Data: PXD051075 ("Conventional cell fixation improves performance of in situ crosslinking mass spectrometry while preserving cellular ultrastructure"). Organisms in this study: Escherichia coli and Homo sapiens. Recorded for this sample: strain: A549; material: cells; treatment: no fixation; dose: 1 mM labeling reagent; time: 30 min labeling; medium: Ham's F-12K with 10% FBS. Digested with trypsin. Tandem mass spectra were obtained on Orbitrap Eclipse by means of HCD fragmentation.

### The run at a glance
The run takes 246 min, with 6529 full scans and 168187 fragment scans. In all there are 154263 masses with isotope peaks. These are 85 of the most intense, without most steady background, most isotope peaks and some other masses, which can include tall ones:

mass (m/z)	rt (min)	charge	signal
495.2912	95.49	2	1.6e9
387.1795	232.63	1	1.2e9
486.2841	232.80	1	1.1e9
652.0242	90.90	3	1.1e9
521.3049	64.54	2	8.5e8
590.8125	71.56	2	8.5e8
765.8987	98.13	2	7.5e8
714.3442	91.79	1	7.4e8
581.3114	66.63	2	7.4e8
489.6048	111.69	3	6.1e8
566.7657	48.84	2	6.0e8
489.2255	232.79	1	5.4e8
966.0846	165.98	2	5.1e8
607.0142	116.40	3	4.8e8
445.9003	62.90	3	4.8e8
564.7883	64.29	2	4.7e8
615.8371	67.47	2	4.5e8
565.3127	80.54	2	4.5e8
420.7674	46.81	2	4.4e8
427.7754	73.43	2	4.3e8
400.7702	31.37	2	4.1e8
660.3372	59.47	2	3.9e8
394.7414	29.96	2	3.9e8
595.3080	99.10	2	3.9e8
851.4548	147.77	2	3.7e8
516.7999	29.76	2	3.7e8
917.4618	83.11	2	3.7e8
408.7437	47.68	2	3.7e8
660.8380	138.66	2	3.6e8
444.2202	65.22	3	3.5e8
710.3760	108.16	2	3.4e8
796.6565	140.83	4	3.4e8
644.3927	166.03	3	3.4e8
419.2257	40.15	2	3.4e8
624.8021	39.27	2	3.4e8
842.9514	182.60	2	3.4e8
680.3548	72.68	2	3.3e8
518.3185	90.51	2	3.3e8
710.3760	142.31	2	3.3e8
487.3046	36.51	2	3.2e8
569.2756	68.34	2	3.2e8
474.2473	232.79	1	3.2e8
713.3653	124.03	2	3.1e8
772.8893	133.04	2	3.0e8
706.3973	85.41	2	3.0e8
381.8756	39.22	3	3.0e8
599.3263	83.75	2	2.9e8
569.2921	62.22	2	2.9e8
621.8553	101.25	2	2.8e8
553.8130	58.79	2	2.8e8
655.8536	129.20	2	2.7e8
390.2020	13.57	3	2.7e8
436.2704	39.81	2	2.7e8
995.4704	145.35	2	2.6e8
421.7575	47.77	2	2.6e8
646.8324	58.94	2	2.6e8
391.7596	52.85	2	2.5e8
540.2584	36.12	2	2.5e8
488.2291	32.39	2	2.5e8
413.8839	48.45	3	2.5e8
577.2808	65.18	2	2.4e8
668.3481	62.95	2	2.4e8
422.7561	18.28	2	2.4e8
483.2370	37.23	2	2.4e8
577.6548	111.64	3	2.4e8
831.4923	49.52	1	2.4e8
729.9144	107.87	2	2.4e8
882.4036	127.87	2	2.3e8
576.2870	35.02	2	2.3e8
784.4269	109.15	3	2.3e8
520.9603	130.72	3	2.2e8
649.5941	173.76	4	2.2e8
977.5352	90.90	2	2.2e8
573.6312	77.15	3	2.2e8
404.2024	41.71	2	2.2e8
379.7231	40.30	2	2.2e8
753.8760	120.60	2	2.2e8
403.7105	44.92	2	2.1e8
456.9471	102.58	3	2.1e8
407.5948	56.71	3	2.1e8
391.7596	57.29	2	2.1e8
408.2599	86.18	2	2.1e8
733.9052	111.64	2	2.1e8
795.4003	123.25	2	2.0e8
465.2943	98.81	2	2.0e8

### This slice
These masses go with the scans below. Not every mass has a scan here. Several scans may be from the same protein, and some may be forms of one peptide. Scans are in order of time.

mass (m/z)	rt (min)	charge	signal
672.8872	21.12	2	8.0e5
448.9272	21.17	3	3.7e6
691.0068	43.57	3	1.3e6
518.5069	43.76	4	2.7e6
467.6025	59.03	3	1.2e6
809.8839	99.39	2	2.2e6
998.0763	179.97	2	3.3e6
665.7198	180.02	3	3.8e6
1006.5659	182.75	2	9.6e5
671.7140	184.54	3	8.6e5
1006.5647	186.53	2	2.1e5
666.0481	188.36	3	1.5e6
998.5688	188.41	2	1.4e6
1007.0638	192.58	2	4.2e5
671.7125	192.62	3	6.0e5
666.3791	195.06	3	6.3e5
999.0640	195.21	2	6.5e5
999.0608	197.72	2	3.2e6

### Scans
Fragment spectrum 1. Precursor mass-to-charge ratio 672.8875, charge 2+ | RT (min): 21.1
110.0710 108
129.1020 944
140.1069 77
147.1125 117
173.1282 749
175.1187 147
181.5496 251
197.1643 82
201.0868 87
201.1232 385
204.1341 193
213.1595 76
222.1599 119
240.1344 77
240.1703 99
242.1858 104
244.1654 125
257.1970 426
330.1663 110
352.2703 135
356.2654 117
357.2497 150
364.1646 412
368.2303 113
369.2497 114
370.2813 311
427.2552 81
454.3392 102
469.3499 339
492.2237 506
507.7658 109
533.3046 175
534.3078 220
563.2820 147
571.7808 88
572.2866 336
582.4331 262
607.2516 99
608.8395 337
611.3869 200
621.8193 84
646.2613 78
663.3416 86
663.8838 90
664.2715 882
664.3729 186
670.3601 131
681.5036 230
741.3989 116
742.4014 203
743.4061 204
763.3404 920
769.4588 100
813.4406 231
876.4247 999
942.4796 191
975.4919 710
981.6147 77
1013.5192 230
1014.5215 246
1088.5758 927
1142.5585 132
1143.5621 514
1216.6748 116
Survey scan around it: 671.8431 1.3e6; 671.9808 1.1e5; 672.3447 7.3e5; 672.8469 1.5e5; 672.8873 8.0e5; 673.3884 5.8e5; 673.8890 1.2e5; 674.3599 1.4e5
Peptide: KKLVIVGDGAC(cam)GK [0.99]
Assigned peaks: {"y1 +K": 147.1125, "y2 +G": 204.1341, "y3 +C(cam)": 364.1646, "y5 +GA": 492.2237, "y6 +D": 607.2516, "y7 +G": 664.2715, "y8 +V": 763.3404, "y9 +I": 876.4247, "y10 +V": 975.4919, "y11 +L": 1088.5758, "y12 +K": 1216.6748, "y12²⁺": 608.8395, "b2 +KK": 257.1970, "b3 +L": 370.2813, "b4 +V": 469.3499, "b5 +I": 582.4331, "b6 +V": 681.5036, "b10": 981.6147, "y1-H2O": 129.1020, "y7-H2O": 646.2613, "b2-NH3": 240.1703, "b3-H2O": 352.2703, "precursor-H2O²⁺": 663.8838, "precursor-NH3²⁺": 664.3729, "internal-LV": 213.1595, "internal-KL": 242.1858, "internal-VIVG": 369.2497, "internal-KLVI": 454.3392}

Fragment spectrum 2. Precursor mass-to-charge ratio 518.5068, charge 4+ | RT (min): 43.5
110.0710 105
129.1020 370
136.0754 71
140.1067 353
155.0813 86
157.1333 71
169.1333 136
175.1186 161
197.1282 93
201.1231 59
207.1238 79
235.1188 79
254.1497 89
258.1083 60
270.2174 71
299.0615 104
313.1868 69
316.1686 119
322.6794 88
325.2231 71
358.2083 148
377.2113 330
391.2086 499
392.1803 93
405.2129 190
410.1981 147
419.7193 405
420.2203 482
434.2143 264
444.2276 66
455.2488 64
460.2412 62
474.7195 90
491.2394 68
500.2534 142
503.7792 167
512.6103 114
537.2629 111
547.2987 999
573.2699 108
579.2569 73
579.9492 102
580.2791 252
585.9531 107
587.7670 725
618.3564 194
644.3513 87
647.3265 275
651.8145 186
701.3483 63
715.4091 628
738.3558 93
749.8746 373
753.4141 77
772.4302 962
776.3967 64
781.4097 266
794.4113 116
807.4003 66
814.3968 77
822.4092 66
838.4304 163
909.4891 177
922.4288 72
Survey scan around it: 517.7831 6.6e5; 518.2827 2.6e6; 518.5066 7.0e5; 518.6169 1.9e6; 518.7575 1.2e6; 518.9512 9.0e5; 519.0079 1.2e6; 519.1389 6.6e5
Peptide: MK(prop)QEPVKPEEGRDMANR [0.90]
Assigned peaks: {"y1 +R": 175.1186, "y4 +MAN": 491.2394, "y7²⁺ +GRD": 410.1981, "y8²⁺ +E": 474.7195, "y10²⁺ +PE": 587.7670, "y10³⁺": 392.1803, "y11²⁺ +K": 651.8145, "y12²⁺ +V": 701.3483, "y13²⁺ +P": 749.8746, "y13³⁺": 500.2534, "y14²⁺ +E": 814.3968, "y15³⁺ +Q": 585.9531, "y16³⁺ +K(prop)": 647.3265, "b2 +MK(prop)": 316.1686, "b3 +Q": 444.2276, "b4 +E": 573.2699, "y10-NH3²⁺": 579.2569, "internal-PVK": 325.2231}

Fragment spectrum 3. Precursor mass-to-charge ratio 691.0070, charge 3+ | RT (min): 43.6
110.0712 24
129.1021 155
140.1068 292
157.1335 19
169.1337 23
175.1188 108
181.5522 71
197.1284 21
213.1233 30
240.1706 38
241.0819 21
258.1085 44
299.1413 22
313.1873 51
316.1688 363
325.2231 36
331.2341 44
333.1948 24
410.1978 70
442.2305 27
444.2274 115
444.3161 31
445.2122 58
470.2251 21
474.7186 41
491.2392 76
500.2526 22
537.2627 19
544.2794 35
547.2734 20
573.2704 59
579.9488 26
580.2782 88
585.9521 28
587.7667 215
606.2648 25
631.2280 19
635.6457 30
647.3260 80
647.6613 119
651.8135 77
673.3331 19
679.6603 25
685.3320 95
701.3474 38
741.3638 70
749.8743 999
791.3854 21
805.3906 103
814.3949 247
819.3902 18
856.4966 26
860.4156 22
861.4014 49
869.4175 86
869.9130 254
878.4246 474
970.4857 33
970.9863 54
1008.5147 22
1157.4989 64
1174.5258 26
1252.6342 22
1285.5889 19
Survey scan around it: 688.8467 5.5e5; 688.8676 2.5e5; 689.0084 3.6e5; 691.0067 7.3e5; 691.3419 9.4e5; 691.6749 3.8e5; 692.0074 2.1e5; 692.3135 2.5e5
Same neutral mass as scan 2, in a different charge state and at about the same time. Shared peaks include scan 2's y8²⁺, y10²⁺, y11²⁺, y12²⁺, y13²⁺, y14²⁺, y15³⁺ and y16³⁺.
Peptide: MK(prop)QEPVKPEEGRDMANR [0.90]
Assigned peaks: {"y1 +R": 175.1188, "y4 +MAN": 491.2392, "y5 +D": 606.2648, "y7 +GR": 819.3902, "y7²⁺": 410.1978, "y8²⁺ +E": 474.7186, "y10 +PE": 1174.5258, "y10²⁺": 587.7667, "y11²⁺ +K": 651.8135, "y12²⁺ +V": 701.3474, "y13²⁺ +P": 749.8743, "y14²⁺ +E": 814.3949, "y15²⁺ +Q": 878.4246, "y15³⁺": 585.9521, "y16²⁺ +K(prop)": 970.4857, "y16³⁺": 647.3260, "b2 +MK(prop)": 316.1688, "b3 +Q": 444.2274, "b4 +E": 573.2704, "b10": 1252.6342, "y10-NH3": 1157.4989, "y11-NH3": 1285.5889, "y13-NH3²⁺": 741.3638, "y14-H2O²⁺": 805.3906, "y15-H2O²⁺": 869.4175, "y15-NH3²⁺": 869.9130, "b2-NH3": 299.1413, "precursor-NH3³⁺": 685.3320, "internal-PV-CO": 169.1337, "internal-PV": 197.1284, "internal-QE": 258.1085, "internal-K(prop)Q": 313.1873, "internal-PVK": 325.2231, "internal-K(prop)QE": 442.2305, "y16³⁺ iso1": 647.6613, "y16²⁺ iso1": 970.9863}

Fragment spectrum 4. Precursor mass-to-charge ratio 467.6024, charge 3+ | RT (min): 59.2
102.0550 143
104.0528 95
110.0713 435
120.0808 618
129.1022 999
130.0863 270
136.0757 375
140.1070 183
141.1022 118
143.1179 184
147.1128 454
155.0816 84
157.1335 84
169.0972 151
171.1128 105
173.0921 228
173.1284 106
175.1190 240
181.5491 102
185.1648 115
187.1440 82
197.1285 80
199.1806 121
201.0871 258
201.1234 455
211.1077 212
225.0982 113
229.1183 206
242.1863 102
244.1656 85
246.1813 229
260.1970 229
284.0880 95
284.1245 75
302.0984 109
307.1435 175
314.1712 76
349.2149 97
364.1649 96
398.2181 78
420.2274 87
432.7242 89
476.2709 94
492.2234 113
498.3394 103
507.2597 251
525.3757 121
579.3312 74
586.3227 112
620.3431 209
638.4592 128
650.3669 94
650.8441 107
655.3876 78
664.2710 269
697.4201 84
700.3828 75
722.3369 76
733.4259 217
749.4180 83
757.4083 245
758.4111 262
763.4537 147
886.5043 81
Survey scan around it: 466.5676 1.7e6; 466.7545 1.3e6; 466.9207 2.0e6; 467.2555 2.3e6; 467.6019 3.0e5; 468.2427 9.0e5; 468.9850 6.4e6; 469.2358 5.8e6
Peptide: K(prop)KLVIVGDGAC(cam)GK [0.30]; KK(prop)LVIVGDGAC(cam)GK [0.10]
Assigned peaks (top candidate): {"y1 +K": 147.1128, "y3 +C(cam)G": 364.1649, "y5 +GA": 492.2234, "y7 +GD": 664.2710, "b4": 525.3757, "b5 +I": 638.4592, "y1-H2O": 129.1022, "y1-NH3": 130.0863, "a1": 157.1335}

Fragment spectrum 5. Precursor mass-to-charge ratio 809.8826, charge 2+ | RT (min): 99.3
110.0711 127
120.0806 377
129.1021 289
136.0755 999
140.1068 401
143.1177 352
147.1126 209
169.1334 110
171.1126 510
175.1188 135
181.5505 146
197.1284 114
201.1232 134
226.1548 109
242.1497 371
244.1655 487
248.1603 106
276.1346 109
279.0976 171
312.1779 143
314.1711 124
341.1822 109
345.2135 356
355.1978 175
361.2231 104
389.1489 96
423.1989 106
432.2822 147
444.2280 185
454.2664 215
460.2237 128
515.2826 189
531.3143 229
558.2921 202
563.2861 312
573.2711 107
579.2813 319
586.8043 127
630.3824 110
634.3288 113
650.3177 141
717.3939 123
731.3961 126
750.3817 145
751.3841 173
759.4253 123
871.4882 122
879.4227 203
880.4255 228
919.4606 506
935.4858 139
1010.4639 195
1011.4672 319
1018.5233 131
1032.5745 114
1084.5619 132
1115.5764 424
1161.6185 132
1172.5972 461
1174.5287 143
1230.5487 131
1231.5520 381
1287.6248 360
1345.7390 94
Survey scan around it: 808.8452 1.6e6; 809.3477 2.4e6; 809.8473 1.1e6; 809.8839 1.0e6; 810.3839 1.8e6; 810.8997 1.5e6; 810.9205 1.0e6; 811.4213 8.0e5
Peptide: IGAFGYMEC(cam)SAK(prop)TK [0.90]
Assigned peaks: {"y1 +K": 147.1126, "y2 +T": 248.1603, "y3 +K(prop)": 432.2822, "y6 +C(cam)SA": 750.3817, "y7 +E": 879.4227, "y8 +M": 1010.4639, "y10 +GY": 1230.5487, "b2 +IG": 171.1126, "b3 +A": 242.1497, "y1-H2O": 129.1021, "a2": 143.1177, "internal-GAF": 276.1346, "immonium F": 120.0806, "immonium Y": 136.0755, "y7 iso1": 880.4255}

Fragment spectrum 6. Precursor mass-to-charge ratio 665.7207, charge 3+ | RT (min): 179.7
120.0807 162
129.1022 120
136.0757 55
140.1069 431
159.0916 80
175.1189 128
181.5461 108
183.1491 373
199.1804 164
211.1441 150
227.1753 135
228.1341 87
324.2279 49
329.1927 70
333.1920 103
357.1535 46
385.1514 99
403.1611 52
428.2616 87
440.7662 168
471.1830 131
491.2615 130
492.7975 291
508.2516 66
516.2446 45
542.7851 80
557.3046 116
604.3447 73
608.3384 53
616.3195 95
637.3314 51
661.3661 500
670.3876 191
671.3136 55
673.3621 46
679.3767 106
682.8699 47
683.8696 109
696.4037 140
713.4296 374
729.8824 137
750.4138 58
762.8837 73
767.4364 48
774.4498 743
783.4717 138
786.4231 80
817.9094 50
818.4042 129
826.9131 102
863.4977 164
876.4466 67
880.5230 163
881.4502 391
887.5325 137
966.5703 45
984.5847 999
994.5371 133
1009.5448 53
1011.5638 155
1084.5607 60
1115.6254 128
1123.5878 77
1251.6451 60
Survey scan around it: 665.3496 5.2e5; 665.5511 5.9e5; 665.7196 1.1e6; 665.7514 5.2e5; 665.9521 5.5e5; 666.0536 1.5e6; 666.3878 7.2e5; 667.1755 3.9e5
Peptide: LLLNNGAK(prop)MPILGLGTWK [0.90]
Assigned peaks: {"y2 +WK": 333.1920, "y4 +GT": 491.2615, "y5 +L": 604.3447, "y6 +G": 661.3661, "y7 +L": 774.4498, "y8 +I": 887.5325, "y9 +P": 984.5847, "y9²⁺": 492.7975, "y10 +M": 1115.6254, "b2 +LL": 227.1753, "b7": 696.4037, "b8 +K(prop)": 880.5230, "b8²⁺": 440.7662, "b9 +M": 1011.5638, "y1-H2O": 129.1022, "y9-H2O": 966.5703, "b6-NH3": 608.3384, "b7-NH3": 679.3767, "b8-NH3": 863.4977, "b9-NH3": 994.5371, "a2": 199.1804, "internal-PI-CO": 183.1491, "internal-PI": 211.1441, "internal-LN": 228.1341, "internal-PIL": 324.2279, "internal-NNGA": 357.1535, "immonium W": 159.0916}

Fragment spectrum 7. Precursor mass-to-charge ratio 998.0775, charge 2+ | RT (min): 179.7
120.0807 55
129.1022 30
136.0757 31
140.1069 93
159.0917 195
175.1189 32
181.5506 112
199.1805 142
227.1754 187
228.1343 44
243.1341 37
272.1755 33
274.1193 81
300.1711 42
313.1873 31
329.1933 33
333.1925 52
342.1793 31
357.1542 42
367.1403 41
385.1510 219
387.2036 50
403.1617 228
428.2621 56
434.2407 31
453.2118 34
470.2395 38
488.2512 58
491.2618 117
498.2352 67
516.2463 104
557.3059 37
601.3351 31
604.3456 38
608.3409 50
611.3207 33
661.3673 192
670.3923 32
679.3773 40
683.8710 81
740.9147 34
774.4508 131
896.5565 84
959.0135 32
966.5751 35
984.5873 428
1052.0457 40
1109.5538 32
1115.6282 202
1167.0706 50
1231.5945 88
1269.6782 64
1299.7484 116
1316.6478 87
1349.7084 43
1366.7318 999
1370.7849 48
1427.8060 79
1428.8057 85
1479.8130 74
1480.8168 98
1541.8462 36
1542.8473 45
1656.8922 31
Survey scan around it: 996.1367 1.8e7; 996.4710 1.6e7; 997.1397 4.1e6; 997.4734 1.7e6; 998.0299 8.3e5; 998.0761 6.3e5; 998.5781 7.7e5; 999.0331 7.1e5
The same neutral mass as scan 6, at another charge and at about the same time. Recurring here: scan 6's b2, y2, y4, y5, y6, y7, y9 and y10.
Peptide: LLLNNGAK(prop)MPILGLGTWK [0.90]
Assigned peaks: {"y2 +WK": 333.1925, "y3 +T": 434.2407, "y4 +G": 491.2618, "y5 +L": 604.3456, "y6 +G": 661.3673, "y7 +L": 774.4508, "y9 +PI": 984.5873, "y10 +M": 1115.6282, "y11 +K(prop)": 1299.7484, "y12 +A": 1370.7849, "y13 +G": 1427.8060, "y14 +N": 1541.8462, "b2 +LL": 227.1754, "y1-H2O": 129.1022, "y9-H2O": 966.5751, "b6-NH3": 608.3409, "b7-NH3": 679.3773, "a2": 199.1805, "internal-GLG": 228.1343, "internal-GAK(prop)": 313.1873, "internal-LNN": 342.1793, "internal-NNGA": 357.1542, "internal-AK(prop)M": 387.2036, "immonium W": 159.0917, "y13 iso1": 1428.8057, "y14 iso1": 1542.8473}

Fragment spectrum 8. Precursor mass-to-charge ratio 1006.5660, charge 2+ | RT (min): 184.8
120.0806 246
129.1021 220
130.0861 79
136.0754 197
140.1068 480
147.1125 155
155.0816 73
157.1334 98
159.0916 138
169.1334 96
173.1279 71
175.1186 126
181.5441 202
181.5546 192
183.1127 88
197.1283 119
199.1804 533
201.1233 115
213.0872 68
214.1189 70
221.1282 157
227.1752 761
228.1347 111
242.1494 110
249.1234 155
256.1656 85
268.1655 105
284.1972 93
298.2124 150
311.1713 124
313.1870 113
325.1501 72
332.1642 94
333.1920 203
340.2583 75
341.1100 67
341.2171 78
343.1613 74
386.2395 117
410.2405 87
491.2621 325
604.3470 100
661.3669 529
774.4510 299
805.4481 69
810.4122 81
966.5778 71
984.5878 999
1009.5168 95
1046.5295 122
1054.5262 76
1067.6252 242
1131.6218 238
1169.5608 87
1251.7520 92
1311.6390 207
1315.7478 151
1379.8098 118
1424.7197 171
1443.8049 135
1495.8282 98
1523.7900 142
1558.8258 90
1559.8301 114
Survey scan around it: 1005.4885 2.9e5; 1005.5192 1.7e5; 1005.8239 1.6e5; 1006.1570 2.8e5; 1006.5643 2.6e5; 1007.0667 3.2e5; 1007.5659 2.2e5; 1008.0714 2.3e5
Compared with scan 7, the neutral mass is about 16.98 Da heavier. Recurring here: scan 7's b2, y2, y4, y5, y6, y7 and y9. Moved by the same mass: scan 7's y14 to 1558.8258.
Peptide: LLLNN(deam)GAK(prop)M(ox)PILGLGTWK [0.90]
Assigned peaks: {"y1 +K": 147.1125, "y2 +W": 333.1920, "y4 +GT": 491.2621, "y5 +L": 604.3470, "y6 +G": 661.3669, "y7 +L": 774.4510, "y9 +PI": 984.5878, "y10 +M(ox)": 1131.6218, "y11 +K(prop)": 1315.7478, "y13 +GA": 1443.8049, "y14 +N(deam)": 1558.8258, "b2 +LL": 227.1752, "b3 +L": 340.2583, "y1-H2O": 129.1021, "y1-NH3": 130.0861, "y9-H2O": 966.5778, "y10-CH4SO": 1067.6252, "y11-CH4SO": 1251.7520, "y13-CH4SO": 1379.8098, "a2": 199.1804, "internal-LN": 228.1347, "internal-AK(prop)": 256.1656, "internal-ILG": 284.1972, "internal-GAK(prop)": 313.1870, "internal-K(prop)M(ox)": 332.1642, "internal-LLN": 341.2171, "internal-LNN(deam)": 343.1613, "immonium W": 159.0916, "y14 iso1": 1559.8301}

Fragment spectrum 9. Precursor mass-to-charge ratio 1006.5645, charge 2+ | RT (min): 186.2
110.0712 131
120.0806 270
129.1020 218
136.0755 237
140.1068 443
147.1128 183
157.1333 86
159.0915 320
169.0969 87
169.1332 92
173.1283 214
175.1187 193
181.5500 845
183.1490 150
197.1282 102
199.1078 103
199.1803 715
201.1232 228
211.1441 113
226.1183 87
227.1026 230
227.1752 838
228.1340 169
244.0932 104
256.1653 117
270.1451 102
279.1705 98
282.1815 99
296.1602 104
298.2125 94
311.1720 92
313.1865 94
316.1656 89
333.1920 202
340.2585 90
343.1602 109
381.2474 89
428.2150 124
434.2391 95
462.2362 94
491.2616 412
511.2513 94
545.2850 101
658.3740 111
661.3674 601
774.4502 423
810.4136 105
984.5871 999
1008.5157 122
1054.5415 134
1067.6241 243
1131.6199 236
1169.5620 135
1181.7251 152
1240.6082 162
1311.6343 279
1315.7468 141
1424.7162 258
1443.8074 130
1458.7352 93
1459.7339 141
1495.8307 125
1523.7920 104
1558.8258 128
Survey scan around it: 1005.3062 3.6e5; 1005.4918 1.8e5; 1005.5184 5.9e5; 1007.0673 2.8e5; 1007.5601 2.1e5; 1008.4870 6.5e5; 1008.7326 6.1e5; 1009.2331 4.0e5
Same precursor as scan 8. Shared peaks include that scan's y4, y6, y7, y9, y10, y11, y13 and y14.
Peptide: LLLNN(deam)GAK(prop)M(ox)PILGLGTWK [0.90]
Assigned peaks: {"y1 +K": 147.1128, "y2 +W": 333.1920, "y3 +T": 434.2391, "y4 +G": 491.2616, "y6 +GL": 661.3674, "y7 +L": 774.4502, "y9 +PI": 984.5871, "y10 +M(ox)": 1131.6199, "y11 +K(prop)": 1315.7468, "y11²⁺": 658.3740, "y13 +GA": 1443.8074, "y14 +N(deam)": 1558.8258, "b2 +LL": 227.1752, "b3 +L": 340.2585, "y1-H2O": 129.1020, "y2-NH3": 316.1656, "y10-CH4SO": 1067.6241, "a2": 199.1803, "internal-PI-CO": 183.1490, "internal-PI": 211.1441, "internal-LN": 228.1340, "internal-N(deam)GA": 244.0932, "internal-AK(prop)": 256.1653, "internal-GAK(prop)": 313.1865, "internal-LNN(deam)": 343.1602, "internal-PILG": 381.2474, "internal-N(deam)GAK(prop)": 428.2150, "immonium W": 159.0915}

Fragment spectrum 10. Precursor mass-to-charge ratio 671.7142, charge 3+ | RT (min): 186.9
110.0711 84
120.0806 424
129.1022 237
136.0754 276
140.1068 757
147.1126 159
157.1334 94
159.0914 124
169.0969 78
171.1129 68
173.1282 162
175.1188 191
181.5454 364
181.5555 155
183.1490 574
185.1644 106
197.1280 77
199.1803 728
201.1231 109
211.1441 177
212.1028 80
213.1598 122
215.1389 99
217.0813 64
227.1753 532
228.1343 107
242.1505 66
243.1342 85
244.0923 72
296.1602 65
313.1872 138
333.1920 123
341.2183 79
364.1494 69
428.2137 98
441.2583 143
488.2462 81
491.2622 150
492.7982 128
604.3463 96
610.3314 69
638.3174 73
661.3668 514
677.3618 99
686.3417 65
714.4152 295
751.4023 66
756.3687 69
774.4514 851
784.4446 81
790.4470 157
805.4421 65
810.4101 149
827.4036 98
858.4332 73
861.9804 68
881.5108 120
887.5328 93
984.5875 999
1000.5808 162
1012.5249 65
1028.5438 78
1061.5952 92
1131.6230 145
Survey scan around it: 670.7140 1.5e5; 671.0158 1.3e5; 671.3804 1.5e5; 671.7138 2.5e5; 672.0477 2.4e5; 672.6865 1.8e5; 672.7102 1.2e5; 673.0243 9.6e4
Peptide: LLLNN(deam)GAK(prop)M(ox)PILGLGTWK with an M+1 precursor [0.75]; LLLN(deam)NGAK(prop)M(ox)PILGLGTWK with an M+1 precursor [0.15]
Assigned peaks (top candidate): {"y1 +K": 147.1126, "y2 +W": 333.1920, "y4 +GT": 491.2622, "y5 +L": 604.3463, "y6 +G": 661.3668, "y7 +L": 774.4514, "y8 +I": 887.5328, "y9 +P": 984.5875, "y9²⁺": 492.7982, "y10 +M(ox)": 1131.6230, "b2 +LL": 227.1753, "b8": 881.5108, "b8²⁺": 441.2583, "b9 +M(ox)": 1028.5438, "y1-H2O": 129.1022, "b10-CH4SO": 1061.5952, "a2": 199.1803, "internal-LG": 171.1129, "internal-PI-CO": 183.1490, "internal-PI": 211.1441, "internal-LN": 228.1343, "internal-N(deam)GA": 244.0923, "internal-GAK(prop)": 313.1872, "internal-LLN": 341.2183, "internal-N(deam)GAK(prop)": 428.2137, "immonium W": 159.0914}

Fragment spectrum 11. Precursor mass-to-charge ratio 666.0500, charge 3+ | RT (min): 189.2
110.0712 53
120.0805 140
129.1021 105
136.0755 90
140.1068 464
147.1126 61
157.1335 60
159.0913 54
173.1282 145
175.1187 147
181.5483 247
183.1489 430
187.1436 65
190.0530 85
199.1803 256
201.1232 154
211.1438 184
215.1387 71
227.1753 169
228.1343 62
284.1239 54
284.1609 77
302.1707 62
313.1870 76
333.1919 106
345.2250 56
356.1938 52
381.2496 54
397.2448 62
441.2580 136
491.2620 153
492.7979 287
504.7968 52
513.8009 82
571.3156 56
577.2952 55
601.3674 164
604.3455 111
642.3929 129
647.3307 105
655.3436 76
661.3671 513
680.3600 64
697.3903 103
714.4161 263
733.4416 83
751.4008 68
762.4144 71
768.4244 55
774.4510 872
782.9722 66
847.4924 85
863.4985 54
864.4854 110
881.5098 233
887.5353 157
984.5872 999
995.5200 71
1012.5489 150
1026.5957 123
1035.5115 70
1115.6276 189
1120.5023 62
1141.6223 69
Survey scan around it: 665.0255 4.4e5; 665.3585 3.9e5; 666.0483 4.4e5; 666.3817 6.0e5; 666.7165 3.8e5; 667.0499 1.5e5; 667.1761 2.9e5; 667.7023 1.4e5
Compared with scan 7, this peptide measures about 0.99 Da heavier. Shared peaks include scan 7's b2, y2, y4, y5, y6, y7, y9 and y10.
Peptide: LLLNNGAK(cam)MPILGLGTWK [0.75]
Assigned peaks: {"y1 +K": 147.1126, "y2 +W": 333.1919, "y4 +GT": 491.2620, "y5 +L": 604.3455, "y6 +G": 661.3671, "y7 +L": 774.4510, "y8 +I": 887.5353, "y9 +P": 984.5872, "y9²⁺": 492.7979, "y10 +M": 1115.6276, "b2 +LL": 227.1753, "y1-H2O": 129.1021, "b8-NH3": 864.4854, "a2": 199.1803, "internal-PI-CO": 183.1489, "internal-PI": 211.1438, "internal-LN": 228.1343, "internal-PILG": 381.2496, "immonium W": 159.0913}

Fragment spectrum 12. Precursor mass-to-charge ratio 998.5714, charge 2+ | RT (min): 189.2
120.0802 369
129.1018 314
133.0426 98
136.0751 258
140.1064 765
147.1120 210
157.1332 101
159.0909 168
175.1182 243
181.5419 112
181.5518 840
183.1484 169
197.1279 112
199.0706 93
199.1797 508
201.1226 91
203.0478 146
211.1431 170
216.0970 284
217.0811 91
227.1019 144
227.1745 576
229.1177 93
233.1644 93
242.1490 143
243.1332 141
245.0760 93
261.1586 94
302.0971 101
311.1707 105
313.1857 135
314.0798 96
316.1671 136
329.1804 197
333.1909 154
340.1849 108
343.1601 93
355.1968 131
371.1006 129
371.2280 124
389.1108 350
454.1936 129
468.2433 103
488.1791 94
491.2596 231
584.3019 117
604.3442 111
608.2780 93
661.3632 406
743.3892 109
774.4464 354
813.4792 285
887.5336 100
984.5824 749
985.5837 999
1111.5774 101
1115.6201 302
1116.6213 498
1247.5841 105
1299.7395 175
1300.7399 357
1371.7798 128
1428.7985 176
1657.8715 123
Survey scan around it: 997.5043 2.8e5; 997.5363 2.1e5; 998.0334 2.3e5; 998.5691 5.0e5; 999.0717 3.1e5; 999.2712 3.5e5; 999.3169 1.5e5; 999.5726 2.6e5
Relative to scan 7, the neutral mass is about 0.99 Da heavier. Shared peaks include scan 7's b2, y2, y4, y5, y6, y7, y9 and y10. Shifted by that mass: scan 7's y11 to 1300.7399, y12 to 1371.7798, y13 to 1428.7985.
Peptide: LLLNNGAK(cam)MPILGLGTWK [0.90]
Assigned peaks: {"y1 +K": 147.1120, "y2 +W": 333.1909, "y4 +GT": 491.2596, "y5 +L": 604.3442, "y6 +G": 661.3632, "y7 +L": 774.4464, "y8 +I": 887.5336, "y9 +P": 984.5824, "y10 +M": 1115.6201, "y11 +K(cam)": 1300.7399, "y12 +A": 1371.7798, "y13 +G": 1428.7985, "b2 +LL": 227.1745, "y1-H2O": 129.1018, "y2-NH3": 316.1671, "a2": 199.1797, "internal-GLGT": 329.1804, "immonium W": 159.0909}

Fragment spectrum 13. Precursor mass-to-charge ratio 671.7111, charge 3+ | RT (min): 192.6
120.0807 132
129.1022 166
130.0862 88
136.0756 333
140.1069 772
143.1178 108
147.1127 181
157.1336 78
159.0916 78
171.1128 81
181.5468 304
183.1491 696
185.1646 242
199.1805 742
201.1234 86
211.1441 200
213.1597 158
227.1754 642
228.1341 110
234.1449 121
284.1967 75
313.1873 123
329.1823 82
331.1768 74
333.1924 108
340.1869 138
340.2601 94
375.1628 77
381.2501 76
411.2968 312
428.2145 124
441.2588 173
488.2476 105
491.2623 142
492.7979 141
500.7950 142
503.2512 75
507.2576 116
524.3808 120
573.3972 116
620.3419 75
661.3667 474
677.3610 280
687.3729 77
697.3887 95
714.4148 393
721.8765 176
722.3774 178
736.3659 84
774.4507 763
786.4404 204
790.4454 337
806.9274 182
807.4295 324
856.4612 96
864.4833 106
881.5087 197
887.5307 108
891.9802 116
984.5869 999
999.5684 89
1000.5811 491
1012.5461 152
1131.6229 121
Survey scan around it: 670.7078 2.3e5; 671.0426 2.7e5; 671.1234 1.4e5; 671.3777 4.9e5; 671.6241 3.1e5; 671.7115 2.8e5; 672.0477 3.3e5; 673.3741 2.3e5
Compared with scan 12, this peptide measures about 16.98 Da heavier. Shared peaks include scan 12's b2, y1, y2, y4, y6, y7, y8 and y9.
Peptide: LLLNNGAK(cm)M(ox)PILGLGTWK [0.70]
Assigned peaks: {"y1 +K": 147.1127, "y2 +W": 333.1924, "y4 +GT": 491.2623, "y6 +GL": 661.3667, "y7 +L": 774.4507, "y8 +I": 887.5307, "y9 +P": 984.5869, "y9²⁺": 492.7979, "y10 +M(ox)": 1131.6229, "b2 +LL": 227.1754, "b3 +L": 340.2601, "b11²⁺": 620.3419, "b15²⁺": 790.4454, "y1-H2O": 129.1022, "y1-NH3": 130.0862, "a2": 199.1805, "internal-GLG": 228.1341, "internal-ILG": 284.1967, "internal-GLGT": 329.1823, "internal-PILG": 381.2501, "immonium W": 159.0916}

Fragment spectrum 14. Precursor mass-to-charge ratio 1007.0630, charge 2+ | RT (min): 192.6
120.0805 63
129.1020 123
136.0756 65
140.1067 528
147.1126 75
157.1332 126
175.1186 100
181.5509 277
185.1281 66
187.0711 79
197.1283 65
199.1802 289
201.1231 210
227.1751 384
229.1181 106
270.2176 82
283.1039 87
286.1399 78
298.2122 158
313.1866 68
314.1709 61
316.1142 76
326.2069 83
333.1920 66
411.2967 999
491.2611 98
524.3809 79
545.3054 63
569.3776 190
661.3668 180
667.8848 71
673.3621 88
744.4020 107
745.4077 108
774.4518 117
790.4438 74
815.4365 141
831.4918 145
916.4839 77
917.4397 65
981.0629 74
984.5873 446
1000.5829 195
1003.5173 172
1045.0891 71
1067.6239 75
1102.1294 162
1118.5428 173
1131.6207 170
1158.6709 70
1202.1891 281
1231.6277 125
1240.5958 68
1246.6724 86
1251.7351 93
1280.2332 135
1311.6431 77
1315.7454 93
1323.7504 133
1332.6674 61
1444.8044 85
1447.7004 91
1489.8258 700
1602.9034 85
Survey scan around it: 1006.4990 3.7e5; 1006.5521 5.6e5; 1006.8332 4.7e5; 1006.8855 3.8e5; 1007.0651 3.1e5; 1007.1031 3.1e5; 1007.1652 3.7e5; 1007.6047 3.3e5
Compared with scan 12, the neutral mass is about 16.98 Da heavier. Recurring here: scan 12's b2, y1, y2, y4, y6, y7 and y9.
Peptide: LLLNNGAK(cm)M(ox)PILGLGTWK [0.70]
Assigned peaks: {"y1 +K": 147.1126, "y2 +W": 333.1920, "y4 +GT": 491.2611, "y6 +GL": 661.3668, "y7 +L": 774.4518, "y9 +PI": 984.5873, "y10 +M(ox)": 1131.6207, "b2 +LL": 227.1751, "b15²⁺": 790.4438, "y1-H2O": 129.1020, "y10-CH4SO": 1067.6239, "b12-H2O²⁺": 667.8848, "a2": 199.1802}

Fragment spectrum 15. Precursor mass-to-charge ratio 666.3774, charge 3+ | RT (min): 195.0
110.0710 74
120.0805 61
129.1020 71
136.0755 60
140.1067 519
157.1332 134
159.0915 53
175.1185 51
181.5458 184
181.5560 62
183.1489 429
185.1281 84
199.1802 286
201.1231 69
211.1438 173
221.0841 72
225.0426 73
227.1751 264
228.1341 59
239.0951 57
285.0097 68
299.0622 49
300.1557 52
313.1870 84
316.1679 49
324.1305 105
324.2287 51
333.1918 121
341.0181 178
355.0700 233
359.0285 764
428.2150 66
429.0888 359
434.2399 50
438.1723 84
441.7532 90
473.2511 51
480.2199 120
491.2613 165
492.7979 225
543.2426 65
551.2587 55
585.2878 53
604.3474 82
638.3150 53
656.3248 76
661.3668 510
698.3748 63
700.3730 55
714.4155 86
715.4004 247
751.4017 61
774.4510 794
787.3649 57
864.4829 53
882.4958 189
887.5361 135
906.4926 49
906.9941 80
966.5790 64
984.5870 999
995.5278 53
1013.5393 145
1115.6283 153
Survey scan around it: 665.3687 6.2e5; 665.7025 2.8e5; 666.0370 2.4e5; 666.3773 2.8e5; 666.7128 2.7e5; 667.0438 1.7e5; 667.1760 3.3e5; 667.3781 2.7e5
Relative to scan 12, the neutral mass is about 0.98 Da heavier. Shared peaks include scan 12's y2, y4, y5, y6, y7, y8, y9 and y10.
Peptide: LLLNNGAK(cm)MPILGLGTWK [0.70]
Assigned peaks: {"y2 +WK": 333.1918, "y3 +T": 434.2399, "y4 +G": 491.2613, "y5 +L": 604.3474, "y6 +G": 661.3668, "y7 +L": 774.4510, "y8 +I": 887.5361, "y9 +P": 984.5870, "y9²⁺": 492.7979, "y10 +M": 1115.6283, "y13²⁺ +GAK(cm)": 715.4004, "b2 +LL": 227.1751, "b8": 882.4958, "b8²⁺": 441.7532, "b9 +M": 1013.5393, "y1-H2O": 129.1020, "y2-NH3": 316.1679, "y4-H2O": 473.2511, "y9-H2O": 966.5790, "b9-H2O": 995.5278, "a2": 199.1802, "internal-PI-CO": 183.1489, "internal-PI": 211.1438, "internal-LN": 228.1341, "internal-PIL": 324.2287, "immonium W": 159.0915}

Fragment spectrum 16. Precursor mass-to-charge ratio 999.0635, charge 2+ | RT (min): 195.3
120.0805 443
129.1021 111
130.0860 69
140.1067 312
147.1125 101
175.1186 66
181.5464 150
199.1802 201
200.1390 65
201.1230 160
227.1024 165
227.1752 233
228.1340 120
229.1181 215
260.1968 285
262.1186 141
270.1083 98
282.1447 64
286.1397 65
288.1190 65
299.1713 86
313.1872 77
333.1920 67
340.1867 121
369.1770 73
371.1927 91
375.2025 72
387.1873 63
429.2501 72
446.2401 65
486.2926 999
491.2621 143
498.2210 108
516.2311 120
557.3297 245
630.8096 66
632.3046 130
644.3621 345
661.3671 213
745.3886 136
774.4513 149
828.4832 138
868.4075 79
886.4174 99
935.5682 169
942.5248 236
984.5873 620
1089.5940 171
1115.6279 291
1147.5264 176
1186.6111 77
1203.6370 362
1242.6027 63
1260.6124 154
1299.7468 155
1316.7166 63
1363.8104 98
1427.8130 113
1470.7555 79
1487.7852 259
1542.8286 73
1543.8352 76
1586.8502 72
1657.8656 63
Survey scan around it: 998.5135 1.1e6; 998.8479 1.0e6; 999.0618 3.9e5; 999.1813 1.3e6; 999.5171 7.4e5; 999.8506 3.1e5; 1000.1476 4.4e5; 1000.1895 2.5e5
Against scan 12, this peptide measures about 0.98 Da heavier. The peaks in common include that scan's b2, y1, y2, y4, y6, y7, y9 and y10.
Peptide: LLLNNGAK(cm)MPILGLGTWK [0.70]
Assigned peaks: {"y1 +K": 147.1125, "y2 +W": 333.1920, "y4 +GT": 491.2621, "y6 +GL": 661.3671, "y7 +L": 774.4513, "y9 +PI": 984.5873, "y10 +M": 1115.6279, "y14": 1543.8352, "y15 +N": 1657.8656, "y17²⁺ +LL": 942.5248, "b2 +LL": 227.1752, "y1-H2O": 129.1021, "y1-NH3": 130.0860, "a2": 199.1802, "internal-GLG": 228.1340}

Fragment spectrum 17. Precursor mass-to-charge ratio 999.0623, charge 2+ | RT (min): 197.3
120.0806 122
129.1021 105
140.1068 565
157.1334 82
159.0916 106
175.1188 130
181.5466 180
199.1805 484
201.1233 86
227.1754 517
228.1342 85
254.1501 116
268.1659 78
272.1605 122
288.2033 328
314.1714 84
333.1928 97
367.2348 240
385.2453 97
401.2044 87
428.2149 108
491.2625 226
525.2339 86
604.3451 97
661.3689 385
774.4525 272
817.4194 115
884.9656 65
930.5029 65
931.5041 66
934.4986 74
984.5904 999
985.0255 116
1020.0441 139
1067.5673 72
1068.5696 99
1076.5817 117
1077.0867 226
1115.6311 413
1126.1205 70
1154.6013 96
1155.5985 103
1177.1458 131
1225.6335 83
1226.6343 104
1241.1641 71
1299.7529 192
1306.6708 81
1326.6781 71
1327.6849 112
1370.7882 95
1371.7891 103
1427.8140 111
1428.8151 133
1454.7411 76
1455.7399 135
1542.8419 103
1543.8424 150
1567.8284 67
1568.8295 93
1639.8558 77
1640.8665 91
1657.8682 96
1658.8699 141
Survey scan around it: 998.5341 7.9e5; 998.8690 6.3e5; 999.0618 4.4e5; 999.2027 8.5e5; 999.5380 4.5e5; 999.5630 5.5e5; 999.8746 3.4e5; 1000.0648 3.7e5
Relative to scan 12, the neutral mass is about 0.98 Da heavier. Shared peaks include scan 12's b2, y2, y4, y5, y6, y7, y9 and y10.
Peptide: LLLNNGAK(cm)MPILGLGTWK [0.50]
Assigned peaks: {"y2 +WK": 333.1928, "y4 +GT": 491.2625, "y5 +L": 604.3451, "y6 +G": 661.3689, "y7 +L": 774.4525, "y9 +PI": 984.5904, "y10 +M": 1115.6311, "y14": 1543.8424, "y15 +N": 1657.8682, "b2 +LL": 227.1754, "y1-H2O": 129.1021, "y15-H2O": 1639.8558, "a2": 199.1805, "internal-GLG": 228.1342, "internal-LGT-H2O": 254.1501, "internal-LGT": 272.1605, "immonium W": 159.0916, "y15-H2O iso1": 1640.8665, "y15 iso1": 1658.8699}

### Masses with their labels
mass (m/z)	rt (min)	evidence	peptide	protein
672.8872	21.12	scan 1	KKLVIVGDGAC(cam)GK	RHOA (or a close relative)
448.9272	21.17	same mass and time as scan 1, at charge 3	KKLVIVGDGAC(cam)GK	RHOA (or a close relative)
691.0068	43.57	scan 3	MK(prop)QEPVKPEEGRDMANR	RHOA
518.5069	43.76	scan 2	MK(prop)QEPVKPEEGRDMANR	RHOA
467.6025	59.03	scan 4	K(prop)KLVIVGDGAC(cam)GK (only a guess)	RHOA (or a close relative), if the peptide is right
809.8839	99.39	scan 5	IGAFGYMEC(cam)SAK(prop)TK	RHOA
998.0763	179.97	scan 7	LLLNNGAK(prop)MPILGLGTWK	AKR1B1
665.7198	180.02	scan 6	LLLNNGAK(prop)MPILGLGTWK	AKR1B1
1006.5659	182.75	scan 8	LLLNN(deam)GAK(prop)M(ox)PILGLGTWK	AKR1B1
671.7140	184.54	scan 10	LLLNN(deam)GAK(prop)M(ox)PILGLGTWK with an M+1 precursor (uncertain)	AKR1B1
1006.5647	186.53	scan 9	LLLNN(deam)GAK(prop)M(ox)PILGLGTWK	AKR1B1
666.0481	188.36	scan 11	LLLNNGAK(cam)MPILGLGTWK (uncertain)	AKR1B1, if the peptide is right
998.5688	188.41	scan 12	LLLNNGAK(cam)MPILGLGTWK	AKR1B1
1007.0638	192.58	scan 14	LLLNNGAK(cm)M(ox)PILGLGTWK (uncertain)	AKR1B1, if the peptide is right
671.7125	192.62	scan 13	LLLNNGAK(cm)M(ox)PILGLGTWK (uncertain)	AKR1B1, if the peptide is right
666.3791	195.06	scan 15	LLLNNGAK(cm)MPILGLGTWK (uncertain)	AKR1B1, if the peptide is right
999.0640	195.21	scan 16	LLLNNGAK(cm)MPILGLGTWK (uncertain)	AKR1B1, if the peptide is right
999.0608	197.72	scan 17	LLLNNGAK(cm)MPILGLGTWK (uncertain)	AKR1B1, if the peptide is right

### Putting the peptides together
- Scans 1, 2, 3 and 5: 3 peptides of Transforming protein RhoA (RHOA, P61586). These scans cover residues 6-18 and 134-164 of its 193 residues. 1 of the peptides could also come from a close relative. Scan 4 may belong here too.